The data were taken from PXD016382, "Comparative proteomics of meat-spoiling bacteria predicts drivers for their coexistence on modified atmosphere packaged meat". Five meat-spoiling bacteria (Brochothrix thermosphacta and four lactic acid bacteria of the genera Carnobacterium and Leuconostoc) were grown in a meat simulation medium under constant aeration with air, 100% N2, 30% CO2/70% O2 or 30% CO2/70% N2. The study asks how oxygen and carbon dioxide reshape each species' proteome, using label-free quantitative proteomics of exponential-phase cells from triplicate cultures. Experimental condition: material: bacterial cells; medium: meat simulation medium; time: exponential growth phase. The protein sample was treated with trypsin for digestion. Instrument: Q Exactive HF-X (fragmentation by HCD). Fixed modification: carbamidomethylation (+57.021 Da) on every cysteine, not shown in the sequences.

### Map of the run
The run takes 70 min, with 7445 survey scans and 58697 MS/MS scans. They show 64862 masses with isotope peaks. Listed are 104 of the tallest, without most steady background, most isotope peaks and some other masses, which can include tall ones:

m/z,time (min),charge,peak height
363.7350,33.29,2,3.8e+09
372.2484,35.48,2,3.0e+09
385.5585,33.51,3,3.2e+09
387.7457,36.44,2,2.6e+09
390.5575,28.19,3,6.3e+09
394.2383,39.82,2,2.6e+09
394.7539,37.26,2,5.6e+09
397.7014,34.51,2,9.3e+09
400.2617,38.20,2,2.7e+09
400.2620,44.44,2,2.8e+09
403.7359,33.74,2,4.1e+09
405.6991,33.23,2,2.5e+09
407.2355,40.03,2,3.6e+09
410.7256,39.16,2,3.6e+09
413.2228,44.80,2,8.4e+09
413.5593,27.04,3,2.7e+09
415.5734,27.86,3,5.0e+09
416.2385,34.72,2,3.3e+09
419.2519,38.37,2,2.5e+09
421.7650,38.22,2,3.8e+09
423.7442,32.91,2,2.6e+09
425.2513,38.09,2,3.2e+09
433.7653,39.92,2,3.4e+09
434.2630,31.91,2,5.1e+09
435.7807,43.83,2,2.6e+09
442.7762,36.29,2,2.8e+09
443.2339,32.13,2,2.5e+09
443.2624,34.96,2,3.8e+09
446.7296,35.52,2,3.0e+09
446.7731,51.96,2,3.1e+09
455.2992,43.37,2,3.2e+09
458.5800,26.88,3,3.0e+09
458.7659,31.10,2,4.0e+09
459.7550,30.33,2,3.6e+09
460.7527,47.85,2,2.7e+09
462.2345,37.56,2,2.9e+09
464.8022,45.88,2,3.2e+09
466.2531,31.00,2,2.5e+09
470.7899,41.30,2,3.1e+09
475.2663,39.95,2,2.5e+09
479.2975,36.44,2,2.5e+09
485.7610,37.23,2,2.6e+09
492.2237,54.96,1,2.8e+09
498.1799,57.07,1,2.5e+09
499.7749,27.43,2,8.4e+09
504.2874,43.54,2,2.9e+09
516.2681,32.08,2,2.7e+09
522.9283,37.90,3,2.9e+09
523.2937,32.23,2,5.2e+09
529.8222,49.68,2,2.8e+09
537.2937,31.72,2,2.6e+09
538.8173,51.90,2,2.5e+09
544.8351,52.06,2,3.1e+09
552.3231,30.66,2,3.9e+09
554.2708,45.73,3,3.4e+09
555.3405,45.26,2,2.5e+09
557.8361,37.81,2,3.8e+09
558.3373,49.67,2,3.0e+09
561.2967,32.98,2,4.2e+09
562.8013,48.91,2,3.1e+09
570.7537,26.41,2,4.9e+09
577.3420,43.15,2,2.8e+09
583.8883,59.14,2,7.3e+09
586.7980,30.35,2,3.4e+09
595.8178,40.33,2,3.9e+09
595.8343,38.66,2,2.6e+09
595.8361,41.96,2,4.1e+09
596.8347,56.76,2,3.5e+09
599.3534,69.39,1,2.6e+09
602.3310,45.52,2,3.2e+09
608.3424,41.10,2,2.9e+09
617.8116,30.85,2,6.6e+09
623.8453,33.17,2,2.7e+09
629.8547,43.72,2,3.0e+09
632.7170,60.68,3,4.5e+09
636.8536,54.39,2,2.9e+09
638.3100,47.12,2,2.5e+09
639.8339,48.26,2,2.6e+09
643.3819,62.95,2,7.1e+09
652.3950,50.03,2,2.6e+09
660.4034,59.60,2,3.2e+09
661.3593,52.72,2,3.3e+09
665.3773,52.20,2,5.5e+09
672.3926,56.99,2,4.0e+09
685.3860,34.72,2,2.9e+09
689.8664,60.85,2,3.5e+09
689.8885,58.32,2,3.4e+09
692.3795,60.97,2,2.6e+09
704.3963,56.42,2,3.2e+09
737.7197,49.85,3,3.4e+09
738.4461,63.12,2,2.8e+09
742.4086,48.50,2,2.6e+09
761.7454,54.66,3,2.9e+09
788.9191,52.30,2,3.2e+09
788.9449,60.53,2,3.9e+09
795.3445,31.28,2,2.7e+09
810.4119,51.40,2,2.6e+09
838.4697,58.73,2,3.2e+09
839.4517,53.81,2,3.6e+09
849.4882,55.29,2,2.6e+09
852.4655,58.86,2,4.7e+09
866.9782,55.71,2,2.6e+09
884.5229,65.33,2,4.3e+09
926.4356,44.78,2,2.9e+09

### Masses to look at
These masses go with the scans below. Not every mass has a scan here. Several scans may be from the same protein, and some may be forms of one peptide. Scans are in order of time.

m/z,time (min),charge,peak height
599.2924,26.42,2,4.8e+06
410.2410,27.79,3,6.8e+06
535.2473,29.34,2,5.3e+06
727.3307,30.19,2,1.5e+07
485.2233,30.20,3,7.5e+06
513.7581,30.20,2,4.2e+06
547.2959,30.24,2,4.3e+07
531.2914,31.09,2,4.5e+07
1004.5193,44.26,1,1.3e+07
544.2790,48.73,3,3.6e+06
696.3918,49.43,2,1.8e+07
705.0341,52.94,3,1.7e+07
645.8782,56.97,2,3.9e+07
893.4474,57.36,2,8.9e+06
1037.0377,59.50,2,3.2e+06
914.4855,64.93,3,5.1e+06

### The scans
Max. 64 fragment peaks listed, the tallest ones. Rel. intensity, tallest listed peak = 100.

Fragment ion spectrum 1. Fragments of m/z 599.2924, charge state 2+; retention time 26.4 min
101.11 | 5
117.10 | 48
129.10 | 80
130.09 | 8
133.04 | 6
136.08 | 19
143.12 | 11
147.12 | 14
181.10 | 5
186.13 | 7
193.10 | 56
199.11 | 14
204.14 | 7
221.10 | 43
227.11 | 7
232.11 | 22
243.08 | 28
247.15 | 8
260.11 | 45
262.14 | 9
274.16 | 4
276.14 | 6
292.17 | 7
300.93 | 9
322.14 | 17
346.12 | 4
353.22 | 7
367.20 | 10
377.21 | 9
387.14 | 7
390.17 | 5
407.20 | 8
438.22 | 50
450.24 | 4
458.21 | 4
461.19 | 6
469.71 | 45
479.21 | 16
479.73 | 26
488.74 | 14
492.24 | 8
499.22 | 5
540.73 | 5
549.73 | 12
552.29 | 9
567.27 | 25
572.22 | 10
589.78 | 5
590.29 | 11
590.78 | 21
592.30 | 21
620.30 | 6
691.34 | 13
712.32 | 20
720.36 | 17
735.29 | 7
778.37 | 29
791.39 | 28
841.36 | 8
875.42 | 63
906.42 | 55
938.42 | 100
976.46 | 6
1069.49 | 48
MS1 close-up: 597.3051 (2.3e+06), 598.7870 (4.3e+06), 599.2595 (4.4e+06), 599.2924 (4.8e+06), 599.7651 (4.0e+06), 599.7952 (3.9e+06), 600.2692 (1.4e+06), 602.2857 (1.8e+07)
What each peak is:
| m/z | ion |
|---|---|
| 101.11 | a1 |
| 133.04 | imm. C(cam) |
| 136.08 | imm. Y |
| 274.16 | b2-H2O |
| 292.17 | b2 |
| 390.17 | b3-NH3 |
| 407.20 | b3 |
| 479.21 | y4 |
| 590.29 | precursor-H2O++ |
| 590.78 | precursor-NH3++ |
| 592.30 | y5 |
| 720.36 | y6 |
| 791.39 | y7 |
| 906.42 | y8 |
| 1069.49 | y9 |
Sequence: KYDAQLSCGR
Estimated confidence: probable
Source protein: DNA topoisomerase 3 (topB, A0A1D2K9H7)

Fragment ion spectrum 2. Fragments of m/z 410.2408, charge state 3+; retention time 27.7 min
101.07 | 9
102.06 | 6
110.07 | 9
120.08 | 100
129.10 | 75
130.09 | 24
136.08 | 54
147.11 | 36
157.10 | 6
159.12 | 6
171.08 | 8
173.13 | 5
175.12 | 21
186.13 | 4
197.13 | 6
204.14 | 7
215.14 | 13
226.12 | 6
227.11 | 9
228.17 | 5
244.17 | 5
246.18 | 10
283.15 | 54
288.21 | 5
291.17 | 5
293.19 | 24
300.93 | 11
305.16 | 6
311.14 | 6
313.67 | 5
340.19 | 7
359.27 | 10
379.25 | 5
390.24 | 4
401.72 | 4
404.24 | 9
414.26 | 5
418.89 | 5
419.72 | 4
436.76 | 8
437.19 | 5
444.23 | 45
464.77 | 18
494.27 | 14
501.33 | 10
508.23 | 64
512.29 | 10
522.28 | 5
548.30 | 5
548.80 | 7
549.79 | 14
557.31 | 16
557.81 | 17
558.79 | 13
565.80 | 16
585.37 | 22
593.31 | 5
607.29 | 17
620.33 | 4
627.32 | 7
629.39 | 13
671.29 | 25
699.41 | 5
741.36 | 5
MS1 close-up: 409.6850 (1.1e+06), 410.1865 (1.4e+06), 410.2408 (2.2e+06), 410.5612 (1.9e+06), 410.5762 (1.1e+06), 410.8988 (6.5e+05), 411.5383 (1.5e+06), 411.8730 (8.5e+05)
What each peak is:
| m/z | ion |
|---|---|
| 101.07 | a1 |
| 102.06 | imm. E |
| 129.10 | y1-H2O |
| 130.09 | y1-NH3 |
| 147.11 | y1 |
| 228.17 | y2-H2O |
| 246.18 | y2 |
| 293.19 | y5++ |
| 313.67 | b6-H2O++ |
| 359.27 | y3 |
| 404.24 | precursor-H2O+++ |
| 414.26 | y7++ |
| 512.29 | b5-H2O |
| 585.37 | y5 |
| 627.32 | b6-NH3 |
| 699.41 | y6 |
Sequence: QSSVKNPEIVK
Estimated confidence: secure
Source protein: DNA topoisomerase 3 (topB, A0A1D2K9H7)

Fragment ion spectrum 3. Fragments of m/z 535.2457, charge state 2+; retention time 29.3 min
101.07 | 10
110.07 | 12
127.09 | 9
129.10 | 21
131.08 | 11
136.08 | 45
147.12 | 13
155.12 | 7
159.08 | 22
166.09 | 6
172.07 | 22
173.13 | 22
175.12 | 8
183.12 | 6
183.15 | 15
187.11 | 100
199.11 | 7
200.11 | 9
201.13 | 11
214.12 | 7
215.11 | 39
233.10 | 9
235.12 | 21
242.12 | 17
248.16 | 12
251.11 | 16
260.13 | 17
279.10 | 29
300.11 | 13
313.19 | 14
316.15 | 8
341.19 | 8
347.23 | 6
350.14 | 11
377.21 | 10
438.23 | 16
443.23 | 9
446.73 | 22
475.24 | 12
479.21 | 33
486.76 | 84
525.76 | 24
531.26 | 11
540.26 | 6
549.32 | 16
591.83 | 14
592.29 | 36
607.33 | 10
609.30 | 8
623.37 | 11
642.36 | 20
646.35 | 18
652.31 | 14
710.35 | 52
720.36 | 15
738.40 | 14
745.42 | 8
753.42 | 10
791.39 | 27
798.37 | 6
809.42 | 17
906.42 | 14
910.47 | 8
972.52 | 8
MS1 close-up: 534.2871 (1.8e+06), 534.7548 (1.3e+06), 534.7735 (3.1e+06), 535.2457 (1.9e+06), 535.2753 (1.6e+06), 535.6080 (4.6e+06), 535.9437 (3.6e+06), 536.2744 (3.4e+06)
Relative to scan 1, the neutral mass is about 128.09 Da lighter. The peaks in common include scan 1's y4, y5, y6, y7 and y8. Moved by the same mass: that scan's b3 to 279.10 (b2 here).
What each peak is:
| m/z | ion |
|---|---|
| 101.07 | imm. Q |
| 136.08 | imm. Y |
| 175.12 | y1 |
| 251.11 | a2 |
| 279.10 | b2 |
| 479.21 | y4 |
| 592.29 | y5 |
| 720.36 | y6 |
| 791.39 | y7 |
| 906.42 | y8 |
Sequence: YDAQLSCGR
Estimated confidence: probable
Source protein: DNA topoisomerase 3 (topB, A0A1D2K9H7)
Probably mixed in: TGTVTM[Oxidation]DVTK (2+), giving y1 147.12, b2 159.08, y2 248.16, b3 260.13, y3 347.23, y5 609.30, y6 710.35, y7 809.42, y8 910.47

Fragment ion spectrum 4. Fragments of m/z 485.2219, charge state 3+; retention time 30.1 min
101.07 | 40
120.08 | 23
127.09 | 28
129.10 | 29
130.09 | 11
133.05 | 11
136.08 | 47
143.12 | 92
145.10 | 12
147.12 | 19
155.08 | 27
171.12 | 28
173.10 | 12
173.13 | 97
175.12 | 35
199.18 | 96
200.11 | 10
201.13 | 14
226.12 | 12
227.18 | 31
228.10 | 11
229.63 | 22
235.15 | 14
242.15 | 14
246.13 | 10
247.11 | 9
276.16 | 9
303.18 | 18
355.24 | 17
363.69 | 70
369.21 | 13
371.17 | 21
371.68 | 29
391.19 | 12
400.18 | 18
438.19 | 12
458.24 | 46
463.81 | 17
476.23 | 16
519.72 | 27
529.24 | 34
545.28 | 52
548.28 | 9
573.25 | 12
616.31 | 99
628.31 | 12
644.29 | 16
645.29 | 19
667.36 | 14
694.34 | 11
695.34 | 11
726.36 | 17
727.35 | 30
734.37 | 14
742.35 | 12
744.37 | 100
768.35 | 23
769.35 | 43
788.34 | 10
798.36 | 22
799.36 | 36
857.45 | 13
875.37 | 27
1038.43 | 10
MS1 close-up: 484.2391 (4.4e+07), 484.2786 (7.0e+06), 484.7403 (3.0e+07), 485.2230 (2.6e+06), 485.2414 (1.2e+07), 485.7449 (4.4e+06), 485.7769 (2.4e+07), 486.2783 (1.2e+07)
What each peak is:
| m/z | ion |
|---|---|
| 133.05 | imm. C(cam) |
| 136.08 | imm. Y |
| 175.12 | y1 |
| 228.10 | b3-H2O |
| 369.21 | y3 |
| 438.19 | y7++ |
| 519.72 | y8++ |
| 529.24 | y4 |
| 628.31 | y5 |
| 788.34 | y6 |
| 875.37 | y7 |
| 1038.43 | y8 |
Sequence: GSTAVYSCVCGHR
Estimated confidence: probable
Source protein: DNA topoisomerase 3 (topB, A0A1D2K9H7)

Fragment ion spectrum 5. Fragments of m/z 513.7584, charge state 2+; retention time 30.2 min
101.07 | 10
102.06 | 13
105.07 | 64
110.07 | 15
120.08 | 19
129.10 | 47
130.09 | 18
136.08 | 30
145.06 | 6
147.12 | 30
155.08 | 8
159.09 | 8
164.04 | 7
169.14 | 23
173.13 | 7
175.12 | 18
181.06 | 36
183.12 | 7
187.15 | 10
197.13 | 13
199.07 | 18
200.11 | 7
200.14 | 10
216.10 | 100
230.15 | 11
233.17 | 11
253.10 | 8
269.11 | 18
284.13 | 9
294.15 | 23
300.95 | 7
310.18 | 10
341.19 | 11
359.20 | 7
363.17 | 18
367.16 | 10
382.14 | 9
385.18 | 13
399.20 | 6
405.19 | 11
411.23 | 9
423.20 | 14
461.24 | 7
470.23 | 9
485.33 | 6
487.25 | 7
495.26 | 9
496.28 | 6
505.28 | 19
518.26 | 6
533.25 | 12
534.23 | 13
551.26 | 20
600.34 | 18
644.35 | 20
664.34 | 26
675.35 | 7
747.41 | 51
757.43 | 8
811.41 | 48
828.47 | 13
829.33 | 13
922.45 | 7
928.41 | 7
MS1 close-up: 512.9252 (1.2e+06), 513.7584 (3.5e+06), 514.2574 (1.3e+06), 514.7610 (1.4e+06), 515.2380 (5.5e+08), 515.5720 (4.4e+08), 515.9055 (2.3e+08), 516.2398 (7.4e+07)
What each peak is:
| m/z | ion |
|---|---|
| 101.07 | imm. Q |
| 102.06 | imm. E |
| 120.08 | imm. F |
| 129.10 | y1-H2O |
| 130.09 | y1-NH3 |
| 147.12 | y1 |
| 199.07 | b2-NH3 |
| 216.10 | b2 |
| 230.15 | y2-CH4SO |
| 294.15 | y2 |
| 359.20 | y3-CH4SO |
| 363.17 | b3 |
| 423.20 | y3 |
| 461.24 | y7-H2O++ |
| 487.25 | y4-CH4SO |
| 533.25 | y4-H2O |
| 534.23 | y4-NH3 |
| 551.26 | y4 |
| 600.34 | y5-CH4SO |
| 664.34 | y5 |
| 747.41 | y6-CH4SO |
| 811.41 | y6 |
| 922.45 | y7-NH3 |
Sequence: SQFIQEM[Oxidation]K
Estimated confidence: secure
Source protein: DNA topoisomerase 3 (topB, A0A1D2K9H7)

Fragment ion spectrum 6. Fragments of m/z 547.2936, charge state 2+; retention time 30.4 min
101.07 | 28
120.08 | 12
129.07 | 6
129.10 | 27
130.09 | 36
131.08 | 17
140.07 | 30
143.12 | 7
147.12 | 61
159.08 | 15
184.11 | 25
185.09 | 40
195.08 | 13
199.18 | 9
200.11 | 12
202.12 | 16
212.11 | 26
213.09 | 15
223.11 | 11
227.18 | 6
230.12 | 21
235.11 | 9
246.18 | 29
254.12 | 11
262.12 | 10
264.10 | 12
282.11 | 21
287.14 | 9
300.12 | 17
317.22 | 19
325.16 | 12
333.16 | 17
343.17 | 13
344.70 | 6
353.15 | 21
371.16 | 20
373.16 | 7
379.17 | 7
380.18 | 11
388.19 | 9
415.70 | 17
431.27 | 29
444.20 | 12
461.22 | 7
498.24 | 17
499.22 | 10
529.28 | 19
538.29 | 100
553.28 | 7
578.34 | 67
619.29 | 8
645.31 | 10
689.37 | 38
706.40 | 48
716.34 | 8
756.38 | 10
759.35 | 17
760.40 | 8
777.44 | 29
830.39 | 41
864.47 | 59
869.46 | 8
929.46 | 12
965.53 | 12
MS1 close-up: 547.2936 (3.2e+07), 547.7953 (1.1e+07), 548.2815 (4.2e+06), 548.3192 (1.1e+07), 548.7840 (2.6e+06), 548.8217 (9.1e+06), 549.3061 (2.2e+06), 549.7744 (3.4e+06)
What each peak is:
| m/z | ion |
|---|---|
| 101.07 | a1 |
| 120.08 | imm. F |
| 129.10 | y1-H2O |
| 130.09 | y1-NH3 |
| 131.08 | internal SA-CO |
| 147.12 | y1 |
| 159.08 | internal SA |
| 200.11 | internal AQ |
| 202.12 | a2 |
| 212.11 | b2-H2O |
| 213.09 | b2-NH3 |
| 230.12 | b2 |
| 246.18 | y2 |
| 262.12 | internal FN |
| 287.14 | internal SAQ |
| 300.12 | b3-NH3 |
| 317.22 | y3 |
| 333.16 | internal FNA |
| 371.16 | b4-NH3 |
| 388.19 | b4 |
| 431.27 | y4 |
| 461.22 | internal AQFN |
| 498.24 | b5-H2O |
| 499.22 | b5-NH3 |
| 538.29 | precursor-H2O++ |
| 578.34 | y5 |
| 645.31 | b6-H2O |
| 689.37 | y6-NH3 |
| 706.40 | y6 |
| 759.35 | b7-H2O |
| 760.40 | y7-NH3 |
| 777.44 | y7 |
| 830.39 | b8-H2O |
| 864.47 | y8 |
| 929.46 | b9-H2O |
| 965.53 | y9 |
Sequence: QTSAQFNAVK
Estimated confidence: secure
Source protein: DNA topoisomerase 3 (topB, A0A1D2K9H7)

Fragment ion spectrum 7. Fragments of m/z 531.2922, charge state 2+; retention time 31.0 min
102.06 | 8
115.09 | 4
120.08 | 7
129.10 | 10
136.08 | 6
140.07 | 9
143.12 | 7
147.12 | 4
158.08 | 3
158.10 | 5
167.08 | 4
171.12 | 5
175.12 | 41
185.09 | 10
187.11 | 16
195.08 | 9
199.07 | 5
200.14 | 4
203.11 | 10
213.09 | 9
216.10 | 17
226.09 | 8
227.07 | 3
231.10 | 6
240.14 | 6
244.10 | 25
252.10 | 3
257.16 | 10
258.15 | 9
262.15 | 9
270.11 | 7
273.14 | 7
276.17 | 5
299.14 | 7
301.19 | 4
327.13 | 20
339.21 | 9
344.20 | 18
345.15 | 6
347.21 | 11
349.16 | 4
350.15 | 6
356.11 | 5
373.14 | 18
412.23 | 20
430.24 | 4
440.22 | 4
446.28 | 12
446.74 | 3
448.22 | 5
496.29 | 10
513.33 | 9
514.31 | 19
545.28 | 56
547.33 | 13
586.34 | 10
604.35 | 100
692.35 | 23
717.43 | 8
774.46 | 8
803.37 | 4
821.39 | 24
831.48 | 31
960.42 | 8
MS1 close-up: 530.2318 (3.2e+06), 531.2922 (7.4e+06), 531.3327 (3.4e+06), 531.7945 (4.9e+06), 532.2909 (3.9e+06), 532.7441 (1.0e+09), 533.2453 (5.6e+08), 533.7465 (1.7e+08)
What each peak is:
| m/z | ion |
|---|---|
| 102.06 | a1 |
| 143.12 | internal GI-CO |
| 158.10 | y1-NH3 |
| 171.12 | internal GI |
| 175.12 | y1 |
| 203.11 | a2 |
| 213.09 | b2-H2O |
| 216.10 | internal TGG |
| 231.10 | b2 |
| 240.14 | internal GTV-H2O |
| 258.15 | internal GTV |
| 270.11 | b3-H2O |
| 276.17 | y2 |
| 327.13 | b4-H2O |
| 345.15 | b4 |
| 347.21 | y3 |
| 440.22 | b5-H2O |
| 446.28 | y4 |
| 547.33 | y5 |
| 586.34 | y6-H2O |
| 604.35 | y6 |
| 717.43 | y7 |
| 774.46 | y8 |
| 831.48 | y9 |
Sequence: ETGGIGTVATR
Estimated confidence: secure
Source protein: DNA topoisomerase 3 (topB, A0A1D2K9H7)

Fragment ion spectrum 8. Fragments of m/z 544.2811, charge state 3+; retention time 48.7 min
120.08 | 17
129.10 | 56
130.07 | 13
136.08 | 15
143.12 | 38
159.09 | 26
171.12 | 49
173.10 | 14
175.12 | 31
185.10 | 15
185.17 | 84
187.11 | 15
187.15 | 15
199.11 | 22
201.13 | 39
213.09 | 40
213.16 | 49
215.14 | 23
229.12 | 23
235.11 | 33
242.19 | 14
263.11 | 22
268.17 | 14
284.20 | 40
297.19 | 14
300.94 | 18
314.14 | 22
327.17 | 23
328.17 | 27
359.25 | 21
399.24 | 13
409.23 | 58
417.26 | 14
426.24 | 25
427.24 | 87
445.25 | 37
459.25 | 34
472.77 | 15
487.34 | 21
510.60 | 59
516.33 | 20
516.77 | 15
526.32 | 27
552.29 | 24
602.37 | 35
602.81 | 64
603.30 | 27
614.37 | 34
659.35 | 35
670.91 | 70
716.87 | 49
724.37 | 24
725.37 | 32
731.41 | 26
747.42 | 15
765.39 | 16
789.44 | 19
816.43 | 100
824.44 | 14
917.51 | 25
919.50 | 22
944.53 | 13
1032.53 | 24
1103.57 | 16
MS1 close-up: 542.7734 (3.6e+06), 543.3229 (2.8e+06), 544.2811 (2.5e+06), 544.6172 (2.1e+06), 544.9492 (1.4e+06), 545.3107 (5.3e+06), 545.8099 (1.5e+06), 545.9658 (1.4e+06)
What each peak is:
| m/z | ion |
|---|---|
| 159.09 | imm. W |
| 171.12 | a2 |
| 175.12 | y1 |
| 199.11 | b2 |
| 314.14 | b3 |
| 359.25 | y3 |
| 459.25 | y7++ |
| 487.34 | y4 |
| 510.60 | y13+++ |
| 516.77 | y8++ |
| 552.29 | y9++ |
| 602.37 | y5 |
| 602.81 | y10++ |
| 659.35 | y11++ |
| 716.87 | y12++ |
| 731.41 | y6 |
| 765.39 | y13++ |
| 1032.53 | y8 |
| 1103.57 | y9 |
Sequence: TPDLTADWEDKLAR
Estimated confidence: secure
Source protein: DNA topoisomerase 3 (topB, A0A1D2K9H7)

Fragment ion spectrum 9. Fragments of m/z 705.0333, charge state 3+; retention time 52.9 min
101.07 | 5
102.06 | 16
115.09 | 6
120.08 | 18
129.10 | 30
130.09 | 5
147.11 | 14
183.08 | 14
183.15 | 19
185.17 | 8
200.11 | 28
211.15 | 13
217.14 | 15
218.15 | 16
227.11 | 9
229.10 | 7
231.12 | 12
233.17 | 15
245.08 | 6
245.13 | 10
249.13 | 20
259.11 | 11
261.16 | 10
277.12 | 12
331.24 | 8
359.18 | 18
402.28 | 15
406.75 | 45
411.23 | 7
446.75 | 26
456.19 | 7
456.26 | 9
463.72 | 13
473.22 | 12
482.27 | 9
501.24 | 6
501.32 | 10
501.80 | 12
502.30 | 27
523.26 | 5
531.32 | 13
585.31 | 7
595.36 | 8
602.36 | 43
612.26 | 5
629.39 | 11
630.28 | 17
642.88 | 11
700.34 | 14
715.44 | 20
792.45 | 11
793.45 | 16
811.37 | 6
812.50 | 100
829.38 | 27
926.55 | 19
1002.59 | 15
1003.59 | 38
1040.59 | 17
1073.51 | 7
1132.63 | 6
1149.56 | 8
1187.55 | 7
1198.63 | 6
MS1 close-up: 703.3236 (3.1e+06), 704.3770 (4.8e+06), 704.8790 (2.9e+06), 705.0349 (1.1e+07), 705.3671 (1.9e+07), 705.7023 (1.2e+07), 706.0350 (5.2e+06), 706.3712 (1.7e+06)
What each peak is:
| m/z | ion |
|---|---|
| 101.07 | imm. Q |
| 102.06 | imm. E |
| 120.08 | imm. F |
| 129.10 | y1-H2O |
| 130.09 | y1-NH3 |
| 147.11 | y1 |
| 183.08 | b2-NH3 |
| 183.15 | internal PL-CO |
| 200.11 | b2 |
| 211.15 | internal PL |
| 217.14 | internal PF-CO |
| 218.15 | y2 |
| 227.11 | internal EP |
| 229.10 | internal NN |
| 245.08 | internal ED |
| 245.13 | internal PF |
| 331.24 | y3 |
| 359.18 | internal PFN |
| 402.28 | y4 |
| 406.75 | y8++ |
| 411.23 | internal PLAE |
| 456.26 | b4 |
| 463.72 | b8++ |
| 473.22 | internal PFNN |
| 482.27 | internal PLAEA |
| 501.24 | internal KQED |
| 531.32 | y5 |
| 595.36 | internal PLAEAL |
| 602.36 | y6 |
| 700.34 | b6 |
| 715.44 | y7 |
| 811.37 | b7-H2O |
| 812.50 | y8 |
| 829.38 | b7 |
| 926.55 | y9 |
| 1040.59 | y10 |
| 1073.51 | b9 |
| 1187.55 | b10 |
Sequence: AQKQEDEPFNNPLAEALAK
Estimated confidence: secure
Source protein: DNA topoisomerase 3 (topB, A0A1D2K9H7)
Probably mixed in: EFEPLYQAALAR (2+), giving b2 277.12, y5 501.32, y6 629.39, y7 792.45, y9 1002.59

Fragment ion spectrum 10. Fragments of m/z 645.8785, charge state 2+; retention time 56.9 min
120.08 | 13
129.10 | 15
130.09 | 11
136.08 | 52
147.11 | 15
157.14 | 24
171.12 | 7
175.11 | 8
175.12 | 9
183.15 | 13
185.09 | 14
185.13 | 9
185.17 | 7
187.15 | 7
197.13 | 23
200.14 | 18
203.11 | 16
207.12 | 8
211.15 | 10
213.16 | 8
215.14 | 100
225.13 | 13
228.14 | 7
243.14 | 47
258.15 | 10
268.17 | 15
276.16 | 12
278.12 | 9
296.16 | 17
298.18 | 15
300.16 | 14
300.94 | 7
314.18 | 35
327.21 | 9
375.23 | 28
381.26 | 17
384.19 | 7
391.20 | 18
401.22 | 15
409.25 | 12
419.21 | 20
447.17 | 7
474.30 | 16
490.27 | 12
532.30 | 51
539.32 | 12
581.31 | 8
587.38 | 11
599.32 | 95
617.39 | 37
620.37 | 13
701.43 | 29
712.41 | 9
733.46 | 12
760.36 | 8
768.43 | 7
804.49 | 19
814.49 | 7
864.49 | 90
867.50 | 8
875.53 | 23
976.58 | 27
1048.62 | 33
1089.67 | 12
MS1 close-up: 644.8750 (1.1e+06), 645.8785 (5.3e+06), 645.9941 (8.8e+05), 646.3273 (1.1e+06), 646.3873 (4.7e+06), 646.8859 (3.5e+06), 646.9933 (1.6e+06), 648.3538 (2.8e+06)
What each peak is:
| m/z | ion |
|---|---|
| 129.10 | y1-H2O |
| 130.09 | y1-NH3 |
| 136.08 | imm. Y |
| 147.11 | y1 |
| 157.14 | internal LA-CO |
| 185.13 | internal LA |
| 185.17 | internal LV-CO |
| 200.14 | internal NL-CO |
| 213.16 | internal LV |
| 215.14 | a2 |
| 225.13 | b2-H2O |
| 228.14 | internal NL |
| 243.14 | b2 |
| 258.15 | y2-H2O |
| 276.16 | y2 |
| 278.12 | internal YN |
| 296.16 | b3-H2O |
| 314.18 | b3 |
| 327.21 | internal NLV |
| 375.23 | y3 |
| 391.20 | internal IYN |
| 409.25 | b4-H2O |
| 474.30 | y4 |
| 490.27 | internal YNLV |
| 587.38 | y5 |
| 701.43 | y6 |
| 864.49 | y7 |
| 1048.62 | y9 |
Sequence: ELAIYNLVVEK
Estimated confidence: secure
Source protein: DNA topoisomerase 3 (topB, A0A1D2K9H7)

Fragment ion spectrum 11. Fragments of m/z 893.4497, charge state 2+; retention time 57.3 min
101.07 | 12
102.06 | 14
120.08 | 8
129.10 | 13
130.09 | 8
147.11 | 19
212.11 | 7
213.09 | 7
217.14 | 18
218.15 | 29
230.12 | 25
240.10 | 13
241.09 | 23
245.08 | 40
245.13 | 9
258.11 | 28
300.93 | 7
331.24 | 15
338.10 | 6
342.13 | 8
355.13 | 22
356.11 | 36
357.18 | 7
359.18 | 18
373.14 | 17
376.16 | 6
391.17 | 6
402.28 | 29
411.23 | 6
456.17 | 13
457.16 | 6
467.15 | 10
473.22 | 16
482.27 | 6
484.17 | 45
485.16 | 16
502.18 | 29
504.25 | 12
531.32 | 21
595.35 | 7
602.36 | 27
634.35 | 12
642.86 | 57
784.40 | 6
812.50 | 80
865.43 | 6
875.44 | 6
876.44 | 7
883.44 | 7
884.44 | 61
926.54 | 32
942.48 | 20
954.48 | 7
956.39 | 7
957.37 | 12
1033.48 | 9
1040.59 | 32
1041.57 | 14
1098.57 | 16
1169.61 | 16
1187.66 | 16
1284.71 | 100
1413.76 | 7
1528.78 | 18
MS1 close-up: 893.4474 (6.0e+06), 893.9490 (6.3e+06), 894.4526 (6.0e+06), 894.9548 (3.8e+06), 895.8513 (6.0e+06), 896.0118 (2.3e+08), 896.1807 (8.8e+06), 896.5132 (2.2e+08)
Relative to scan 9, this peptide measures about 327.19 Da lighter. Recurring here: scan 9's y2, y3, y4, y5, y6, y8, y9 and y10. Shifted by that mass: that scan's b6 to 373.14 (b3 here), b7 to 502.18 (b4 here).
What each peak is:
| m/z | ion |
|---|---|
| 101.07 | a1 |
| 102.06 | imm. E |
| 120.08 | imm. F |
| 129.10 | y1-H2O |
| 130.09 | y1-NH3 |
| 147.11 | y1 |
| 212.11 | internal NP |
| 218.15 | y2 |
| 230.12 | a2 |
| 240.10 | b2-H2O |
| 241.09 | b2-NH3 |
| 245.08 | internal ED |
| 258.11 | b2 |
| 331.24 | y3 |
| 342.13 | internal DEP |
| 355.13 | b3-H2O |
| 356.11 | b3-NH3 |
| 359.18 | internal PFN |
| 373.14 | b3 |
| 402.28 | y4 |
| 411.23 | internal PLAE |
| 473.22 | internal PFNN |
| 482.27 | internal PLAEA |
| 484.17 | b4-H2O |
| 485.16 | b4-NH3 |
| 502.18 | b4 |
| 531.32 | y5 |
| 595.35 | internal PLAEAL |
| 602.36 | y6 |
| 634.35 | y12-NH3++ |
| 642.86 | y12++ |
| 812.50 | y8 |
| 884.44 | precursor-H2O++ |
| 926.54 | y9 |
| 956.39 | b8-H2O |
| 957.37 | b8-NH3 |
| 1040.59 | y10 |
| 1187.66 | y11 |
| 1284.71 | y12 |
| 1413.76 | y13 |
| 1528.78 | y14 |
Sequence: QEDEPFNNPLAEALAK
Estimated confidence: secure
Source protein: DNA topoisomerase 3 (topB, A0A1D2K9H7)

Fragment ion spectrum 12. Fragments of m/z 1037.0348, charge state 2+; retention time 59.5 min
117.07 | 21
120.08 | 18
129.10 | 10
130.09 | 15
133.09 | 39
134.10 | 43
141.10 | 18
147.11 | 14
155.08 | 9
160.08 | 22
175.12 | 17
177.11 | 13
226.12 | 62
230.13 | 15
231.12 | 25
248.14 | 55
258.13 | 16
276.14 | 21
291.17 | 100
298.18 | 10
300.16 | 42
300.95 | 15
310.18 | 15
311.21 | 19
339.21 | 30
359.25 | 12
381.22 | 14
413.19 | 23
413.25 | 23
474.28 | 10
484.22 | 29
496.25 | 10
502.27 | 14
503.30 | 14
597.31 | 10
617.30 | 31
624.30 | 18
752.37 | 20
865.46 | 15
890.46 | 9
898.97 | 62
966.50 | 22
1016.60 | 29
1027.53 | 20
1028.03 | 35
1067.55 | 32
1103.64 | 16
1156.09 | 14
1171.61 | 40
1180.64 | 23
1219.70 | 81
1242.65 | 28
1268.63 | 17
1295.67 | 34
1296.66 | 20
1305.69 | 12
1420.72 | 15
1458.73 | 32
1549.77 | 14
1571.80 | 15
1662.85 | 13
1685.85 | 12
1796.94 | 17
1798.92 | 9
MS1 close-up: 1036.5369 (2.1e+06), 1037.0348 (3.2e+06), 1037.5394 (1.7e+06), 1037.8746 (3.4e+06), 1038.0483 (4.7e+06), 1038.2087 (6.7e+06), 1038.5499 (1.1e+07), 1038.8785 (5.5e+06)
What each peak is:
| m/z | ion |
|---|---|
| 120.08 | imm. F |
| 129.10 | y1-H2O |
| 130.09 | y1-NH3 |
| 147.11 | y1 |
| 226.12 | internal PGA |
| 248.14 | a2 |
| 258.13 | b2-H2O |
| 276.14 | b2 |
| 310.18 | y2 |
| 339.21 | internal PGAL |
| 381.22 | y3 |
| 413.19 | b4-NH3 |
| 484.22 | b5-NH3 |
| 496.25 | y4 |
| 502.27 | internal PGALY |
| 597.31 | b6-NH3 |
| 617.30 | internal PGALYD |
| 624.30 | y5 |
| 752.37 | y6 |
| 865.46 | y7 |
| 890.46 | y16-NH3++ |
| 898.97 | y16++ |
| 966.50 | y8 |
| 1027.53 | precursor-H2O++ |
| 1028.03 | precursor-NH3++ |
| 1067.55 | y9 |
| 1180.64 | y10 |
| 1295.67 | y11 |
| 1458.73 | y12 |
| 1571.80 | y13 |
| 1796.94 | y16 |
Sequence: QFPGALYDLTTLQQDAYK isolated at M+1
Estimated confidence: secure
Source protein: DNA topoisomerase 3 (topB, A0A1D2K9H7)

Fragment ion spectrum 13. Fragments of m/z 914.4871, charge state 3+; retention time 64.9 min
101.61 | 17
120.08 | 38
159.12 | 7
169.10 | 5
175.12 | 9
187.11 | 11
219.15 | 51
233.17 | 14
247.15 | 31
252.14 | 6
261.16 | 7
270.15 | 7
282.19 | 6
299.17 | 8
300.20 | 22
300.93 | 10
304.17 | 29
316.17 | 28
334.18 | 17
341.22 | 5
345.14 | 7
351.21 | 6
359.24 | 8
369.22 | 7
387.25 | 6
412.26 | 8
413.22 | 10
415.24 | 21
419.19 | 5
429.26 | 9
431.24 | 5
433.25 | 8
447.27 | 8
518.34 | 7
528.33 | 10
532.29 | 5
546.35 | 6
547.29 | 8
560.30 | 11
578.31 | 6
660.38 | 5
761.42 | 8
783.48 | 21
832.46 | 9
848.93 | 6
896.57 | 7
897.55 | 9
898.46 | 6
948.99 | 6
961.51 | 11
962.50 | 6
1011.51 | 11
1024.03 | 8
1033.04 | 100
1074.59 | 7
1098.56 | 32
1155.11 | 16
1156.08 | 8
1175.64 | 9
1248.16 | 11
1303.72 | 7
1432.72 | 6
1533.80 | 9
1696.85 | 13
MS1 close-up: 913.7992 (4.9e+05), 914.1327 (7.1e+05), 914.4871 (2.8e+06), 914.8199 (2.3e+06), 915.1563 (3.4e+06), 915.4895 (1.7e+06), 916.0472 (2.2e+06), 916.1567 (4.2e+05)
What each peak is:
| m/z | ion |
|---|---|
| 120.08 | imm. F |
| 159.12 | internal VS-CO |
| 169.10 | internal PA |
| 175.12 | y1 |
| 187.11 | internal VS |
| 219.15 | a2 |
| 247.15 | b2 |
| 252.14 | internal PAT-H2O |
| 270.15 | internal PAT |
| 282.19 | internal SVL-H2O |
| 300.20 | internal SVL |
| 304.17 | y2 |
| 316.17 | b3-H2O |
| 334.18 | b3 |
| 369.22 | internal PATV |
| 413.22 | internal LMPA |
| 415.24 | b4-H2O |
| 419.19 | y3 |
| 431.24 | internal SVLM |
| 433.25 | b4 |
| 528.33 | b5-H2O |
| 547.29 | y4 |
| 660.38 | y5 |
| 761.42 | y6 |
| 832.46 | y7 |
| 848.93 | y14++ |
| 898.46 | y15++ |
| 948.99 | y16++ |
| 961.51 | y8 |
| 1024.03 | y18-H2O++ |
| 1033.04 | y18++ |
| 1074.59 | y9 |
| 1098.56 | y19++ |
| 1155.11 | y20++ |
| 1175.64 | y10 |
| 1248.16 | y22++ |
| 1533.80 | y13 |
| 1696.85 | y14 |
Sequence: FVSVLMPATVYTEQTIEATIKDER
Estimated confidence: secure
Source protein: DNA topoisomerase 3 (topB, A0A1D2K9H7)
Probably mixed in: AINILGYTEPTSVQEEVIPQLLQGK (3+), giving b3 299.17, b4 412.26, y7 783.48, y8 896.57

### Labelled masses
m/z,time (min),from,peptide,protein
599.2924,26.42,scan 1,KYDAQLSCGR,topB
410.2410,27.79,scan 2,QSSVKNPEIVK,topB
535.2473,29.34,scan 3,YDAQLSCGR,topB
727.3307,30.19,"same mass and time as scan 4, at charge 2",GSTAVYSCVCGHR,topB
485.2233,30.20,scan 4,GSTAVYSCVCGHR,topB
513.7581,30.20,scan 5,SQFIQEM[Oxidation]K,topB
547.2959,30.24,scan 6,QTSAQFNAVK,topB
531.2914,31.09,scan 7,ETGGIGTVATR,topB
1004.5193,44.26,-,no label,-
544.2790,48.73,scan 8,TPDLTADWEDKLAR,topB
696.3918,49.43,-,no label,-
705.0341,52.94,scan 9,AQKQEDEPFNNPLAEALAK,topB
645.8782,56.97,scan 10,ELAIYNLVVEK,topB
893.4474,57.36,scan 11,QEDEPFNNPLAEALAK,topB
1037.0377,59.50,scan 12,QFPGALYDLTTLQQDAYK isolated at M+1,topB
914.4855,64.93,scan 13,FVSVLMPATVYTEQTIEATIKDER,topB

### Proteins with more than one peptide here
- Scans 1, 2, 3, 4, 5, 6, 7, 8, 9, 10, 11, 12 and 13: 13 peptides of DNA topoisomerase 3 (topB, A0A1D2K9H7). These scans cover residues 79-88, 181-190, 234-244, 267-284, 383-417, 498-508, 547-560, 569-576, 655-667 and 696-714 of its 721 residues.